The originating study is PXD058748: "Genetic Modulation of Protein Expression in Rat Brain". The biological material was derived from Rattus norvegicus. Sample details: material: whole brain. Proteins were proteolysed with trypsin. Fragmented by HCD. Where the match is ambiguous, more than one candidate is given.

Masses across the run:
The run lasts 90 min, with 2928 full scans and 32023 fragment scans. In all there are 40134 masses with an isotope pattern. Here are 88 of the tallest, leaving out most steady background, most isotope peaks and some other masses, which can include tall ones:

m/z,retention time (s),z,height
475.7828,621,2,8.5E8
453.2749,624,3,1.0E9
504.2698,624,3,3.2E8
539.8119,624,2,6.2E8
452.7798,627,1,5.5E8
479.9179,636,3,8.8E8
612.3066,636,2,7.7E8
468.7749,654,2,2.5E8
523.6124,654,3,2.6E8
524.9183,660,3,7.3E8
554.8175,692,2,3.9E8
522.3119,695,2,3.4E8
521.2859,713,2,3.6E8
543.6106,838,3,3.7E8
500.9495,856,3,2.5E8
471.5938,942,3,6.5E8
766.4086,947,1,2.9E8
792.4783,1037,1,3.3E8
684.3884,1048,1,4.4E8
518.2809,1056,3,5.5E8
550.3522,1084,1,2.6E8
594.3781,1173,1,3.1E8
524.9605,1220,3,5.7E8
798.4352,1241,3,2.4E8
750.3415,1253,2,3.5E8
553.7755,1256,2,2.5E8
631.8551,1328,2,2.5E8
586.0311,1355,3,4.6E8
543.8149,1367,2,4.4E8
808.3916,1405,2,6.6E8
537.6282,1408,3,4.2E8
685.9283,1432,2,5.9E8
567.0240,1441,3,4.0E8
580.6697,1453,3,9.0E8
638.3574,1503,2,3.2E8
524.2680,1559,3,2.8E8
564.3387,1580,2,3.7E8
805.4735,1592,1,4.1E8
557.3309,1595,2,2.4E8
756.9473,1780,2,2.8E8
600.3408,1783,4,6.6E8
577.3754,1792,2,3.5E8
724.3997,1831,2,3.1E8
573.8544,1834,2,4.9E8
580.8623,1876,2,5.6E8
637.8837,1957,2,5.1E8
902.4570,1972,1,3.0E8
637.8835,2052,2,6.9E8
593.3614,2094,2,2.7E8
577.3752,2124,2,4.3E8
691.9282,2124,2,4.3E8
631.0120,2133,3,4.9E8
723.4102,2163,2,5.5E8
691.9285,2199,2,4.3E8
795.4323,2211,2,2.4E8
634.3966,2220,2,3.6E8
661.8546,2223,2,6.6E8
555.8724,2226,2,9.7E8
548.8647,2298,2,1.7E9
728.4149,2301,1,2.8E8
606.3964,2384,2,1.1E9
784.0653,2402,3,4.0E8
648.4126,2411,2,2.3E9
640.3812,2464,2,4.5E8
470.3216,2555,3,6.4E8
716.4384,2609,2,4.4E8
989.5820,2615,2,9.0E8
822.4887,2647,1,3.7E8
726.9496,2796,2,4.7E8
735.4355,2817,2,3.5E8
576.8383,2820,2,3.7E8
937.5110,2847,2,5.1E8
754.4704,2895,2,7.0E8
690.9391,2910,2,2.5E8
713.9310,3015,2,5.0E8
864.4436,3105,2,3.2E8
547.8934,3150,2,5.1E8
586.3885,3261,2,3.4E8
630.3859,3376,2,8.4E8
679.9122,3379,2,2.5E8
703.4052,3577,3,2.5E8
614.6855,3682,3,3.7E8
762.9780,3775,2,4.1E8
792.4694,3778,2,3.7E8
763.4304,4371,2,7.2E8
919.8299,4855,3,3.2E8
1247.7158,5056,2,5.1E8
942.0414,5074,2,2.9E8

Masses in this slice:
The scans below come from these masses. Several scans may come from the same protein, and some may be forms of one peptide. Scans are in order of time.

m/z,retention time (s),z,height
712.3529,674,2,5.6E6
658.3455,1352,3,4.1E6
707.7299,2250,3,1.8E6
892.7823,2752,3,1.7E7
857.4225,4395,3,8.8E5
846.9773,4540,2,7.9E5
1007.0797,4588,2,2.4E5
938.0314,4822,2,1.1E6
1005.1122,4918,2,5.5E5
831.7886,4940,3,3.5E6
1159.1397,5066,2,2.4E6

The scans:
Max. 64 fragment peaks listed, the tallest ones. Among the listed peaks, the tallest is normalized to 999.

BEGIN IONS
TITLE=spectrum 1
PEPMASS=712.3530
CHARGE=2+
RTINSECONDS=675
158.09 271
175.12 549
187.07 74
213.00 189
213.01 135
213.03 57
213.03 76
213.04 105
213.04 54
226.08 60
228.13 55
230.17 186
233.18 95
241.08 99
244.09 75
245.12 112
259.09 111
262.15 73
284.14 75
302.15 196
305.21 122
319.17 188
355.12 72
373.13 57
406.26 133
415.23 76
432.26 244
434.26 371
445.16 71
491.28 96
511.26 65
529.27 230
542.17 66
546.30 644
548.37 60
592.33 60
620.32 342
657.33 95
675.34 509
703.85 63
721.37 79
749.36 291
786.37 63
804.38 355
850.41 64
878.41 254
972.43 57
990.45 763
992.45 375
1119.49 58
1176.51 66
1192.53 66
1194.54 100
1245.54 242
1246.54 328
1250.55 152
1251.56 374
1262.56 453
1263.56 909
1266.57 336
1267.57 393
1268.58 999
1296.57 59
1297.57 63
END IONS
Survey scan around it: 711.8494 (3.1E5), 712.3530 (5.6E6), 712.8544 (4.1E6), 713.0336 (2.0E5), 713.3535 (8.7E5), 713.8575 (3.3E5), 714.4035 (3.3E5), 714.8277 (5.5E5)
What it could be:
1. [+304.2071]-EGEEENLGSR - 0.99
Fragment ions: 158.09: y1-NH3, 175.12: y1, 187.07: internal-GE, 226.08: internal-EN-H2O, 228.13: internal-NL, 241.08: internal-EE-H2O, 244.09: internal-EN, 245.12: y2-NH3, 259.09: internal-EE, 262.15: y2, 302.15: y3-NH3, 305.21: intact tag, 319.17: y3, 355.12: internal-EEN-H2O, 373.13: internal-EEN, 406.26: a1, 415.23: y4-NH3, 432.26: y4, 434.26: b1, 445.16: internal-GEEE, 491.28: b2, 529.27: y5-NH3, 546.30: y5, 592.33: a3, 620.32: b3, 657.33: y6-H2O, 675.34: y6, 721.37: a4, 749.36: b4, 786.37: y7-H2O, 804.38: y7, 850.41: a5, 878.41: b5, 972.43: y9-H2O, 990.45: y9, 992.45: b6

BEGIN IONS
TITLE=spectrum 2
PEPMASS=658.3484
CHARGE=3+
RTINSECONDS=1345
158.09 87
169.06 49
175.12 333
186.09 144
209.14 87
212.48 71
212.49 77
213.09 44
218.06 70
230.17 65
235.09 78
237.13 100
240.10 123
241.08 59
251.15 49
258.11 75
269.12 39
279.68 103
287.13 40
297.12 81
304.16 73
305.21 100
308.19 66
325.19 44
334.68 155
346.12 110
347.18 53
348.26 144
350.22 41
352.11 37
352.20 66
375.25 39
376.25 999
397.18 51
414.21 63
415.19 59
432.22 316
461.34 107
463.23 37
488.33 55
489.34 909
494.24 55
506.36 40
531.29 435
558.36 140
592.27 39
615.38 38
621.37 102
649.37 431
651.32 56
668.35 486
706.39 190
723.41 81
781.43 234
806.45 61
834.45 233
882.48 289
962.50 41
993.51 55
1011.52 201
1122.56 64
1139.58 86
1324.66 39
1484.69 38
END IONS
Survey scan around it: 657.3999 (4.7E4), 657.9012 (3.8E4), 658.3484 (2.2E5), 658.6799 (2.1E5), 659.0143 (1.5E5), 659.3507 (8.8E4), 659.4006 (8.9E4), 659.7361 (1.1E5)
What it could be:
1. [+304.2071]-AIC[+57.0215]GQQETLHVQER - 0.90
Fragment ions: 158.09: y1-NH3, 175.12: y1, 186.09: internal-GQ, 209.14: internal-HV-CO, 218.06: internal-C[+57.0215]G, 237.13: internal-HV, 240.10: internal-QE-H2O, 251.15: internal-LH, 258.11: internal-QE, 287.13: y2-NH3, 304.16: y2, 305.21: intact tag, 334.68: y5^2+, 346.12: internal-C[+57.0215]GQ, 348.26: a1, 350.22: internal-LHV, 352.20: internal-TLH, 376.25: b1, 414.21: y3-H2O, 415.19: y3-NH3, 432.22: y3, 461.34: a2, 489.34: b2, 494.24: internal-HVQE, 531.29: y4, 621.37: a3, 649.37: b3, 651.32: y5-NH3, 668.35: y5, 706.39: b4, 781.43: y6, 806.45: a5, 834.45: b5, 882.48: y7, 962.50: b6, 993.51: y8-H2O, 1011.52: y8, 1122.56: y9-NH3, 1139.58: y9, 1324.66: y11, 1484.69: y12

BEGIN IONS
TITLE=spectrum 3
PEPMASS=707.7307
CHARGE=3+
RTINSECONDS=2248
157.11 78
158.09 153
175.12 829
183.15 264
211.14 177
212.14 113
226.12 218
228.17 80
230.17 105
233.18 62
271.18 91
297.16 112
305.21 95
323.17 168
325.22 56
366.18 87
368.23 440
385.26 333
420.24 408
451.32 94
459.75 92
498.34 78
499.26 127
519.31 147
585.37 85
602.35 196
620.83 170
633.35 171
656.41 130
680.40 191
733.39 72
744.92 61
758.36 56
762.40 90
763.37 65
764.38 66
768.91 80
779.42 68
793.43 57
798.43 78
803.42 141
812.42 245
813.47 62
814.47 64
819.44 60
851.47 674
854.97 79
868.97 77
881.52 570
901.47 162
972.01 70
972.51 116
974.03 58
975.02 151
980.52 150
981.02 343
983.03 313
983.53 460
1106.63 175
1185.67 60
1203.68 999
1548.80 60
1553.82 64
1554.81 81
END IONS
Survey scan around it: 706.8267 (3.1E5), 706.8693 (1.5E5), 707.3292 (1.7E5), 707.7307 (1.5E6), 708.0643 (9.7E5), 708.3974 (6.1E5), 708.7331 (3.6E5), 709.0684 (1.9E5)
What it could be:
1. [+304.2071]-DVNERPPQPQASIPLR - 0.99
Fragment ions: 157.11: y1-H2O, 158.09: y1-NH3, 175.12: y1, 183.15: internal-IP-CO, 211.14: internal-IP, 226.12: internal-PQ, 271.18: y2-NH3, 297.16: internal-PQA, 305.21: intact tag, 323.17: internal-PPQ, 368.23: y3-NH3, 385.26: y3, 420.24: b1, 459.75: b5^2+, 498.34: y4, 499.26: internal-VNER, 519.31: b2, 585.37: y5, 602.35: y11^2+, 620.83: b8^2+, 633.35: b3, 656.41: y6, 680.40: y12^2+, 733.39: b10^2+, 744.92: y13^2+, 762.40: b4, 768.91: b11^2+, 793.43: y14-NH3^2+, 803.42: b12-H2O^2+, 812.42: b12^2+, 851.47: y15^2+, 868.97: b13^2+, 881.52: y8, 901.47: b5-NH3, 974.03: b15^2+, 1106.63: y10, 1185.67: y11-H2O, 1203.68: y11

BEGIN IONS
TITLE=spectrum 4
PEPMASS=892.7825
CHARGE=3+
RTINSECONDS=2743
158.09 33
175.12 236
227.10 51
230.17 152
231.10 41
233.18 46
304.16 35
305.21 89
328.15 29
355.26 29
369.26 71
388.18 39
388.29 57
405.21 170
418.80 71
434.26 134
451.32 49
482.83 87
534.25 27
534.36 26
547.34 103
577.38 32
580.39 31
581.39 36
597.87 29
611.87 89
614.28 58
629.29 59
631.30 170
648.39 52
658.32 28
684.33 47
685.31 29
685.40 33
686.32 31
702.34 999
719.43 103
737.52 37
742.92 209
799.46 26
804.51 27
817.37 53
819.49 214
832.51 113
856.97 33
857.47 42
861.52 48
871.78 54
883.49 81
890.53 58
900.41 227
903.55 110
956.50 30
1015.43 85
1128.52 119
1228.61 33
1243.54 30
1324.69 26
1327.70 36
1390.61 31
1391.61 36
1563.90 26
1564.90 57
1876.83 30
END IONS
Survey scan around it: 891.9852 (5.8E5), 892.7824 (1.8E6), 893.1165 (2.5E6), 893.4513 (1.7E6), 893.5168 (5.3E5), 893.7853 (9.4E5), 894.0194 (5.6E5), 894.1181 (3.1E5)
What it could be:
1. [+304.2071]-K[+304.2071]VQEEFDIDM[+15.9949]DAPETER - 0.99
Fragment ions: 158.09: y1-NH3, 175.12: y1, 227.10: internal-PE, 231.10: internal-ET, 304.16: y2, 305.21: intact tag, 328.15: internal-PET, 369.26: b1^2+, 388.18: y3-NH3, 405.21: y3, 418.80: b2^2+, 482.83: b3^2+, 534.25: y4, 547.34: b4^2+, 611.87: b5^2+, 614.28: y5-NH3, 631.30: y5, 684.33: y6-H2O, 685.31: y6-NH3, 685.40: b6^2+, 702.34: y6, 737.52: b1, 742.92: b7^2+, 799.46: b8^2+, 817.37: y7, 856.97: b9^2+, 857.47: b9^2+ iso1, 900.41: y8-CH4SO, 1015.43: y9-CH4SO, 1128.52: y10-CH4SO, 1243.54: y11-CH4SO, 1390.61: y12-CH4SO, 1391.61: y12-CH4SO iso1

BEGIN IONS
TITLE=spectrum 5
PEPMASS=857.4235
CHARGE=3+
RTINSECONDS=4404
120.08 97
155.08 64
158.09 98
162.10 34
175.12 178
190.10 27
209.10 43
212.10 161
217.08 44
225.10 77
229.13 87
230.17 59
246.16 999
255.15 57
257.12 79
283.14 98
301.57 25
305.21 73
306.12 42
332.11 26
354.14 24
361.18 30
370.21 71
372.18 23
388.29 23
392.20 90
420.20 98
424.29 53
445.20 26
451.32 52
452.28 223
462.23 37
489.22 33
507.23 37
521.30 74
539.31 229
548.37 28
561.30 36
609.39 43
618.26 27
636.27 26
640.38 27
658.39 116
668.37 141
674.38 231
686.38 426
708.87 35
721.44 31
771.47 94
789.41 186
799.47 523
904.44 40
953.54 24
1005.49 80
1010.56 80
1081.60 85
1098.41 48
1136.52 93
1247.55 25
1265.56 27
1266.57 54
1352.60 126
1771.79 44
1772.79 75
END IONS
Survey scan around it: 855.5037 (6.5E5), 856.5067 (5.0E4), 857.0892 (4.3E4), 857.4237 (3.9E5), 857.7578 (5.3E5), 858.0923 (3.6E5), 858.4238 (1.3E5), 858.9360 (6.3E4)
What it could be:
1. [+304.2071]-FSFLPGGAHSEMTDDLVTDAR - 0.99
Fragment ions: 120.08: imm(F), 155.08: internal-PG, 158.09: y1-NH3, 175.12: y1, 209.10: internal-AH, 212.10: internal-PGG, 217.08: internal-SE, 225.10: internal-HS, 229.13: y2-NH3, 246.16: y2, 283.14: internal-PGGA, 305.21: intact tag, 332.11: internal-TDD, 354.14: internal-HSE, 361.18: y3, 420.20: internal-PGGAH, 424.29: a1, 445.20: y4-NH3, 452.28: b1, 462.23: y4, 507.23: internal-PGGAHS, 521.30: b2-H2O, 539.31: b2, 561.30: y5, 658.39: a3, 668.37: b3-H2O, 674.38: y6, 686.38: b3, 708.87: b11-H2O^2+, 771.47: a4, 789.41: y7, 799.47: b4, 904.44: y8, 953.54: b6, 1005.49: y9, 1010.56: b7, 1081.60: b8, 1136.52: y10, 1247.55: y11-H2O, 1265.56: y11, 1352.60: y12, 1771.79: y17, 1772.79: y17 iso1

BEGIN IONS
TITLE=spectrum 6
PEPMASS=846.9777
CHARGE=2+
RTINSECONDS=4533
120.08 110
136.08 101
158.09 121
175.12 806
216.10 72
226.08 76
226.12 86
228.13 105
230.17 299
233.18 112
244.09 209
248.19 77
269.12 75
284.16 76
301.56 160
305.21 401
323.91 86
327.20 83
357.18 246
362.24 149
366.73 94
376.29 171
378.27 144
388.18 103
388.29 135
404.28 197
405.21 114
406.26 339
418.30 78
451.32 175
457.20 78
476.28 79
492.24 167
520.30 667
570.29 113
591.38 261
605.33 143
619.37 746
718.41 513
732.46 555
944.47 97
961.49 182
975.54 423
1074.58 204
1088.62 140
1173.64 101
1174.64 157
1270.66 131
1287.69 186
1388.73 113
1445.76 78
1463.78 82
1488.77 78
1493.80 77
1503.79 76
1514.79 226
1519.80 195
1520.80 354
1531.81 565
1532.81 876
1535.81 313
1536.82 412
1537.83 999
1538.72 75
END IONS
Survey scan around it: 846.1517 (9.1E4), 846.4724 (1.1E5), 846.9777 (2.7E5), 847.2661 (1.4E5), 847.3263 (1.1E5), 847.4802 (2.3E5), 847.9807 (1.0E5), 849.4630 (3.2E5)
What it could be:
1. [+304.2071]-TNVINEILSTER - 0.99
Fragment ions: 158.09: y1-NH3, 175.12: y1, 216.10: internal-NE-CO, 226.08: internal-NE-H2O, 228.13: internal-IN, 244.09: internal-NE, 305.21: intact tag, 327.20: internal-NVI, 357.18: internal-INE, 378.27: a1, 388.18: y3-NH3, 405.21: y3, 406.26: b1, 492.24: y4, 520.30: b2, 591.38: a3, 605.33: y5, 619.37: b3, 718.41: y6, 732.46: b4, 944.47: y8-NH3, 961.49: y8, 975.54: b6, 1074.58: y9, 1088.62: b7, 1173.64: y10, 1270.66: y11-NH3, 1287.69: y11

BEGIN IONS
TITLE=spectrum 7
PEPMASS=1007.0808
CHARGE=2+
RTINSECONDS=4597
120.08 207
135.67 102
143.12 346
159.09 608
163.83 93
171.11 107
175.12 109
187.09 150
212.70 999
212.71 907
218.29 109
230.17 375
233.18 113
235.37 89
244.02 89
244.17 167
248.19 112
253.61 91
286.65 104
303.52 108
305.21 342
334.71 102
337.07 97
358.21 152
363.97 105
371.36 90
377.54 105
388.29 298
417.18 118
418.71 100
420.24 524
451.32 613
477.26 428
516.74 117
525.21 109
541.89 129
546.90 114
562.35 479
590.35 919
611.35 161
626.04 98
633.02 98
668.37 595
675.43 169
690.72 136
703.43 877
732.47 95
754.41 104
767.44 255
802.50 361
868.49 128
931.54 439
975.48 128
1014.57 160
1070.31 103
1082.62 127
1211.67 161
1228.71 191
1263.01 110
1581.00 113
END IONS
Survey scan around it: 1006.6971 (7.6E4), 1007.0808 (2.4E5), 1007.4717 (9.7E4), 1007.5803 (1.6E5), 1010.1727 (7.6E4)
What it could be:
1. [+304.2071]-DGLIVETLTVGC[+57.0215]K[+304.2071] - 0.99
Fragment ions: 143.12: internal-GL-CO, 171.11: internal-GL, 305.21: intact tag, 420.24: b1, 451.32: y1, 477.26: b2, 562.35: a3, 590.35: b3, 611.35: y2, 668.37: y3, 675.43: a4, 703.43: b4, 767.44: y4, 802.50: b5, 868.49: y5, 931.54: b6, 1014.57: b7-H2O, 1082.62: y7, 1211.67: y8, 1228.71: b9-H2O

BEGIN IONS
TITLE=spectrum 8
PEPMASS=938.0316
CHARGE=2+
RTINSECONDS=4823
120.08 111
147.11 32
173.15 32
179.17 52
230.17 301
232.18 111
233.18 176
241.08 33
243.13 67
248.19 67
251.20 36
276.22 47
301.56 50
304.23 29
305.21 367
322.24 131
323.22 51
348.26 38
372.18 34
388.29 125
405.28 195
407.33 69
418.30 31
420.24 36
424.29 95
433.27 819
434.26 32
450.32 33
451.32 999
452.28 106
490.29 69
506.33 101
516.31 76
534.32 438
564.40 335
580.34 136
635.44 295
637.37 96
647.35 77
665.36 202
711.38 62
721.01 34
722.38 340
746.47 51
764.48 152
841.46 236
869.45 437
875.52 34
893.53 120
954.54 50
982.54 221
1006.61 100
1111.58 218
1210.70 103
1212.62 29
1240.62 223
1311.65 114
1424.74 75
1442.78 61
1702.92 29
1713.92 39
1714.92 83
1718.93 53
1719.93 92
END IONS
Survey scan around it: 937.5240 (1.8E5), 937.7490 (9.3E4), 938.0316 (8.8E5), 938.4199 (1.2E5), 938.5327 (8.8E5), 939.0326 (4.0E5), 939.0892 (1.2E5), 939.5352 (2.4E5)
What it could be:
1. [+304.2071]-QTMGFLEEALK[+304.2071] - 0.99
Fragment ions: 120.08: imm(F), 243.13: internal-LE, 305.21: intact tag, 372.18: internal-LEE, 405.28: a1, 433.27: b1, 451.32: y1, 506.33: a2, 516.31: b2-H2O, 534.32: b2, 564.40: y2, 635.44: y3, 637.37: a3, 647.35: b3-H2O, 665.36: b3, 722.38: b4, 746.47: y4-H2O, 764.48: y4, 841.46: a5, 869.45: b5, 875.52: y5-H2O, 893.53: y5, 954.54: a6, 982.54: b6, 1006.61: y6, 1111.58: b7, 1210.70: y8, 1212.62: a8, 1240.62: b8, 1311.65: b9, 1424.74: b10, 1442.78: y10

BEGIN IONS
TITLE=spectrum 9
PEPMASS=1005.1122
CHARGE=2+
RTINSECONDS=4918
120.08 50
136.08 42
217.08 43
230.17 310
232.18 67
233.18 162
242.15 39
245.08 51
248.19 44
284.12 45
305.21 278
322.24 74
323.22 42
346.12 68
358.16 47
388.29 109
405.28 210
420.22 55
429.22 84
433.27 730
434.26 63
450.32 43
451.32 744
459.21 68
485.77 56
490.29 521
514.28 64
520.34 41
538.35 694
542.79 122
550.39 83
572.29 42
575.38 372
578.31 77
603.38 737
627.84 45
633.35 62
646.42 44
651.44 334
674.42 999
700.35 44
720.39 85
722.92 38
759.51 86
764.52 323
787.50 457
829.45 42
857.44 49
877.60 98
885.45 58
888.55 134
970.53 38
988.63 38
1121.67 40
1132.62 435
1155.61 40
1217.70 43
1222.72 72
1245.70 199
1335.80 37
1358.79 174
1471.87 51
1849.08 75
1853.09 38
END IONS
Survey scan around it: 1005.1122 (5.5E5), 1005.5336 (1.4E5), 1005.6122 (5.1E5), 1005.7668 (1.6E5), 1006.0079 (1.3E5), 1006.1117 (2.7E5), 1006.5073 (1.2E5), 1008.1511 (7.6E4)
What it could be:
1. [+304.2071]-QGLAITDEILLSK[+304.2071] - 0.99
Fragment ions: 217.08: internal-TD, 242.15: internal-GLA, 245.08: internal-DE, 305.21: intact tag, 346.12: internal-TDE, 358.16: internal-DEI, 405.28: a1, 433.27: b1, 451.32: y1, 459.21: internal-ITDE, 490.29: b2, 520.34: y2-H2O, 538.35: y2, 575.38: a3, 603.38: b3, 646.42: a4, 651.44: y3, 674.42: b4, 759.51: a5, 764.52: y4, 787.50: b5, 877.60: y5, 888.55: b6, 988.63: y6-H2O, 1121.67: y7, 1132.62: b8, 1217.70: a9, 1222.72: y8, 1245.70: b9, 1335.80: y9, 1358.79: b10, 1471.87: b11

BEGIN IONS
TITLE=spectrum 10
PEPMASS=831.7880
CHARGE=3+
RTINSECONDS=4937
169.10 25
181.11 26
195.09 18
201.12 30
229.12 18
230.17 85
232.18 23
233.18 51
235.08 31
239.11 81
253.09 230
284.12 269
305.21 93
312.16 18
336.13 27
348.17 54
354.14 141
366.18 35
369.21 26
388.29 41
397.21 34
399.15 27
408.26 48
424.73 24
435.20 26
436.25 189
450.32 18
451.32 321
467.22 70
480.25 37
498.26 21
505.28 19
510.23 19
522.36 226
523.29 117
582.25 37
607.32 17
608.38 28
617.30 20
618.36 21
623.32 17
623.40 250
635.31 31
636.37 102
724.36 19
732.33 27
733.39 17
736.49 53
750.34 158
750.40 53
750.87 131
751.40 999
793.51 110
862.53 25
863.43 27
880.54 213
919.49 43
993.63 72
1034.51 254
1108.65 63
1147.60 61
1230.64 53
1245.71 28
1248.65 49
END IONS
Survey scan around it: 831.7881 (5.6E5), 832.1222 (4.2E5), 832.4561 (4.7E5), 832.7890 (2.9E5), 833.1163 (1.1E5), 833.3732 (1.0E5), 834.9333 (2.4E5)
What it could be:
1. [+304.2071]-MSLDPADLTHDISGLTAK[+304.2071] - 0.99
Fragment ions: 169.10: internal-PA, 201.12: internal-SL, 229.12: internal-LD, 239.11: internal-TH, 253.09: internal-HD, 284.12: internal-DPA, 305.21: intact tag, 336.13: internal-THD-H2O, 354.14: internal-THD, 366.18: internal-HDI, 397.21: internal-LDPA, 399.15: internal-DPAD, 408.26: a1, 436.25: b1, 451.32: y1, 467.22: internal-DLTH, 498.26: internal-PADLT, 505.28: b2-H2O, 522.36: y2, 523.29: b2, 608.38: a3, 618.36: b3-H2O, 623.40: y3, 635.31: internal-PADLTH, 636.37: b3, 733.39: b4-H2O, 736.49: y4, 750.87: b11^2+, 751.40: b4, 793.51: y5, 862.53: y6-H2O, 880.54: y6, 919.49: b6, 993.63: y7, 1034.51: b7, 1108.65: y8, 1147.60: b8, 1230.64: b9-H2O, 1245.71: y9, 1248.65: b9

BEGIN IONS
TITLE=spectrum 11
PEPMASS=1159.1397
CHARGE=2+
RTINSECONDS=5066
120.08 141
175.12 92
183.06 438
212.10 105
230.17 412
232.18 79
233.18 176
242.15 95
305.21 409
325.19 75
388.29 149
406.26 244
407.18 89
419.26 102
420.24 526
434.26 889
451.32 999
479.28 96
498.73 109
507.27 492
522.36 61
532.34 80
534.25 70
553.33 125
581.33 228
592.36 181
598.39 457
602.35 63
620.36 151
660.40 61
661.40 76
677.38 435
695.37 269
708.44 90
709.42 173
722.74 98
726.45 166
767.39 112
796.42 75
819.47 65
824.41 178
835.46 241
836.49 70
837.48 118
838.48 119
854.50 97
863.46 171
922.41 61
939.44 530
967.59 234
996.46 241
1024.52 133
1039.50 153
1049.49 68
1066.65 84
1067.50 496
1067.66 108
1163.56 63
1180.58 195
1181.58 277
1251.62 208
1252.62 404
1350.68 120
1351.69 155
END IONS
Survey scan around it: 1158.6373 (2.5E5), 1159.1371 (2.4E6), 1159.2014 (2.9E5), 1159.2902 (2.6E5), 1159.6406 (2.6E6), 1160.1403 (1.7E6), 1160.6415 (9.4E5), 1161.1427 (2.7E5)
What it could be:
1. [+304.2071]-EFNEDGALAVLQQFK[+304.2071] - 0.99
Fragment ions: 120.08: imm(F), 242.15: internal-LQ, 305.21: intact tag, 406.26: a1, 434.26: b1, 451.32: y1, 553.33: a2, 581.33: b2, 598.39: y2, 695.37: b3, 708.44: y3-H2O, 709.42: y3-NH3, 726.45: y3, 796.42: a4, 824.41: b4, 836.49: y4-H2O, 837.48: y4-NH3, 838.48: y4-NH3 iso1, 854.50: y4, 922.41: b5-NH3, 939.44: b5, 967.59: y5, 996.46: b6, 1039.50: a7, 1049.49: b7-H2O, 1066.65: y6, 1067.50: b7, 1067.66: y6 iso1, 1180.58: b8, 1181.58: b8 iso1, 1251.62: b9, 1350.68: b10, 1351.69: b10 iso1

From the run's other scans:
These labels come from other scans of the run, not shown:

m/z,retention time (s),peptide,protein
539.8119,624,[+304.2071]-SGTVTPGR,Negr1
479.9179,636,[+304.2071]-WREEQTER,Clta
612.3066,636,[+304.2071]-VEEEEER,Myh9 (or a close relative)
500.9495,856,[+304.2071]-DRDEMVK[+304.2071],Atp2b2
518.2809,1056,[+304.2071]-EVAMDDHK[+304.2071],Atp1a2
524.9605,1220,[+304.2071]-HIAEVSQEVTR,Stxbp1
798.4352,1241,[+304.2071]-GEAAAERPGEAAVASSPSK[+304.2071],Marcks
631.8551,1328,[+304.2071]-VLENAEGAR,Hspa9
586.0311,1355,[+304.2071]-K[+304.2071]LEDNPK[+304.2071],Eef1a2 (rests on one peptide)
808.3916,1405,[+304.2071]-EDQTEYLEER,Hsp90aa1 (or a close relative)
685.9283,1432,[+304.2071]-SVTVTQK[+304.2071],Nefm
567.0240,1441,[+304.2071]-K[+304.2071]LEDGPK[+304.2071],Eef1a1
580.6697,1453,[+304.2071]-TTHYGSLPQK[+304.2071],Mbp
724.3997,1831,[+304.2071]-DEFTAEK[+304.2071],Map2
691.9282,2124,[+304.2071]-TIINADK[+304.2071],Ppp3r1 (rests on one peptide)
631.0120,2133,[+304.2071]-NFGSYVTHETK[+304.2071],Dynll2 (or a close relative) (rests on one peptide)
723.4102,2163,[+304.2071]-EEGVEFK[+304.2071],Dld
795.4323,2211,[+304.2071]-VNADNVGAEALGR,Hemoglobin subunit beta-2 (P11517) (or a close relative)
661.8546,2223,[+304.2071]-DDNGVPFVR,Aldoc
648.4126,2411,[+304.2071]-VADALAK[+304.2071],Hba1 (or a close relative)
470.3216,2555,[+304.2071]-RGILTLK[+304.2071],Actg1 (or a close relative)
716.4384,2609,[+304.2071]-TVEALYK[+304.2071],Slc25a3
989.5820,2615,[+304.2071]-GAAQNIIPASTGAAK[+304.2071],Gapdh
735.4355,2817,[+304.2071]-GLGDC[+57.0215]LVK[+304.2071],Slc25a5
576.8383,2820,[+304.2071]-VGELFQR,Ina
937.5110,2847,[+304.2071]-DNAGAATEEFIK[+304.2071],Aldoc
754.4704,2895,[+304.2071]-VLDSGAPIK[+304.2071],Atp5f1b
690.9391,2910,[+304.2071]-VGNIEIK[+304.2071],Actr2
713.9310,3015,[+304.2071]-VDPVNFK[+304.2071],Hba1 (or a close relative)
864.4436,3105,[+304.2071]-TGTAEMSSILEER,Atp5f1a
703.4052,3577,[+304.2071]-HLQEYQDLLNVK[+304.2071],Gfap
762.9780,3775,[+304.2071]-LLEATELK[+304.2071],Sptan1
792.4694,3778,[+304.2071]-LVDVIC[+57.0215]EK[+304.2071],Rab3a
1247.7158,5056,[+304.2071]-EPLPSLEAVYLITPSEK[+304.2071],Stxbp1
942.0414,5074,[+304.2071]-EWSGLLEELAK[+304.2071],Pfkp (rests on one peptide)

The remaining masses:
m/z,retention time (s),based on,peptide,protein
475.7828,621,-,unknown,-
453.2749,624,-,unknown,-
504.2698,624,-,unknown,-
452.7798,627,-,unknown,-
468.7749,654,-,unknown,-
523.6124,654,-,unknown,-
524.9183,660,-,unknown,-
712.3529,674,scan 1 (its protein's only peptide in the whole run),[+304.2071]-EGEEENLGSR,Fhip1b (rests on one peptide)
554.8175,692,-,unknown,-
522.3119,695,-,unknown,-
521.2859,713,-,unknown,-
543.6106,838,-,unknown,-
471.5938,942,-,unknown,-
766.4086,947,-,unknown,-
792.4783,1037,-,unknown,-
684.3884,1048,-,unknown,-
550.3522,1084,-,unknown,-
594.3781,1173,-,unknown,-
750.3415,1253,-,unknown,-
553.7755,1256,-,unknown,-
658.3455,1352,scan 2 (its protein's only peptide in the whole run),[+304.2071]-AIC[+57.0215]GQQETLHVQER,Slc25a23 (rests on one peptide)
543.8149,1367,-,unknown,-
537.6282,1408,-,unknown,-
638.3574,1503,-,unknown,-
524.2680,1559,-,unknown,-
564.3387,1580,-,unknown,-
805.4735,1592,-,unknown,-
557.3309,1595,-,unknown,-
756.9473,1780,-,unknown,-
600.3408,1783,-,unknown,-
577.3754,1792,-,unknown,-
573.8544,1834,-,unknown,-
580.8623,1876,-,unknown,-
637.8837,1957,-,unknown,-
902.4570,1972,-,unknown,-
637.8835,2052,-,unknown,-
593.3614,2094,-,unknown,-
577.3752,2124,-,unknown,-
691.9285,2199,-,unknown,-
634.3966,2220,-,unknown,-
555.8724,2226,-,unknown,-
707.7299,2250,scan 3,[+304.2071]-DVNERPPQPQASIPLR,Cspg4
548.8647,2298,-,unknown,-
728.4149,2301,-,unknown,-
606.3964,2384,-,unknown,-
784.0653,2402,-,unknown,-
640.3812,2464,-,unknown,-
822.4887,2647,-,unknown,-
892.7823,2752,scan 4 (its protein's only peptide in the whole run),[+304.2071]-K[+304.2071]VQEEFDIDM[+15.9949]DAPETER,Pcp4 (rests on one peptide)
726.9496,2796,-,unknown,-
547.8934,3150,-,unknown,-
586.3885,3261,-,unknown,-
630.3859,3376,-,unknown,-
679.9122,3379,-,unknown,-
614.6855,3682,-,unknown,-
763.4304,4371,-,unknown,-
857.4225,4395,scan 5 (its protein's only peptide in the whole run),[+304.2071]-FSFLPGGAHSEMTDDLVTDAR,Gfer (rests on one peptide)
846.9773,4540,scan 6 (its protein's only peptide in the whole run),[+304.2071]-TNVINEILSTER,Arhgef4 (rests on one peptide)
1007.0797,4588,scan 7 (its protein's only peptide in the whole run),[+304.2071]-DGLIVETLTVGC[+57.0215]K[+304.2071],Zmynd11 (rests on one peptide)
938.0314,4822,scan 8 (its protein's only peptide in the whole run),[+304.2071]-QTMGFLEEALK[+304.2071],Exoc8 (rests on one peptide)
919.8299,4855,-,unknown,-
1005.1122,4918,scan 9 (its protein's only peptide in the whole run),[+304.2071]-QGLAITDEILLSK[+304.2071],Papola (rests on one peptide)
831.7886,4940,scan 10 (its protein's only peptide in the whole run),[+304.2071]-MSLDPADLTHDISGLTAK[+304.2071],Nenf (rests on one peptide)
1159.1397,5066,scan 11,[+304.2071]-EFNEDGALAVLQQFK[+304.2071],a variant or close relative of Hnrnpr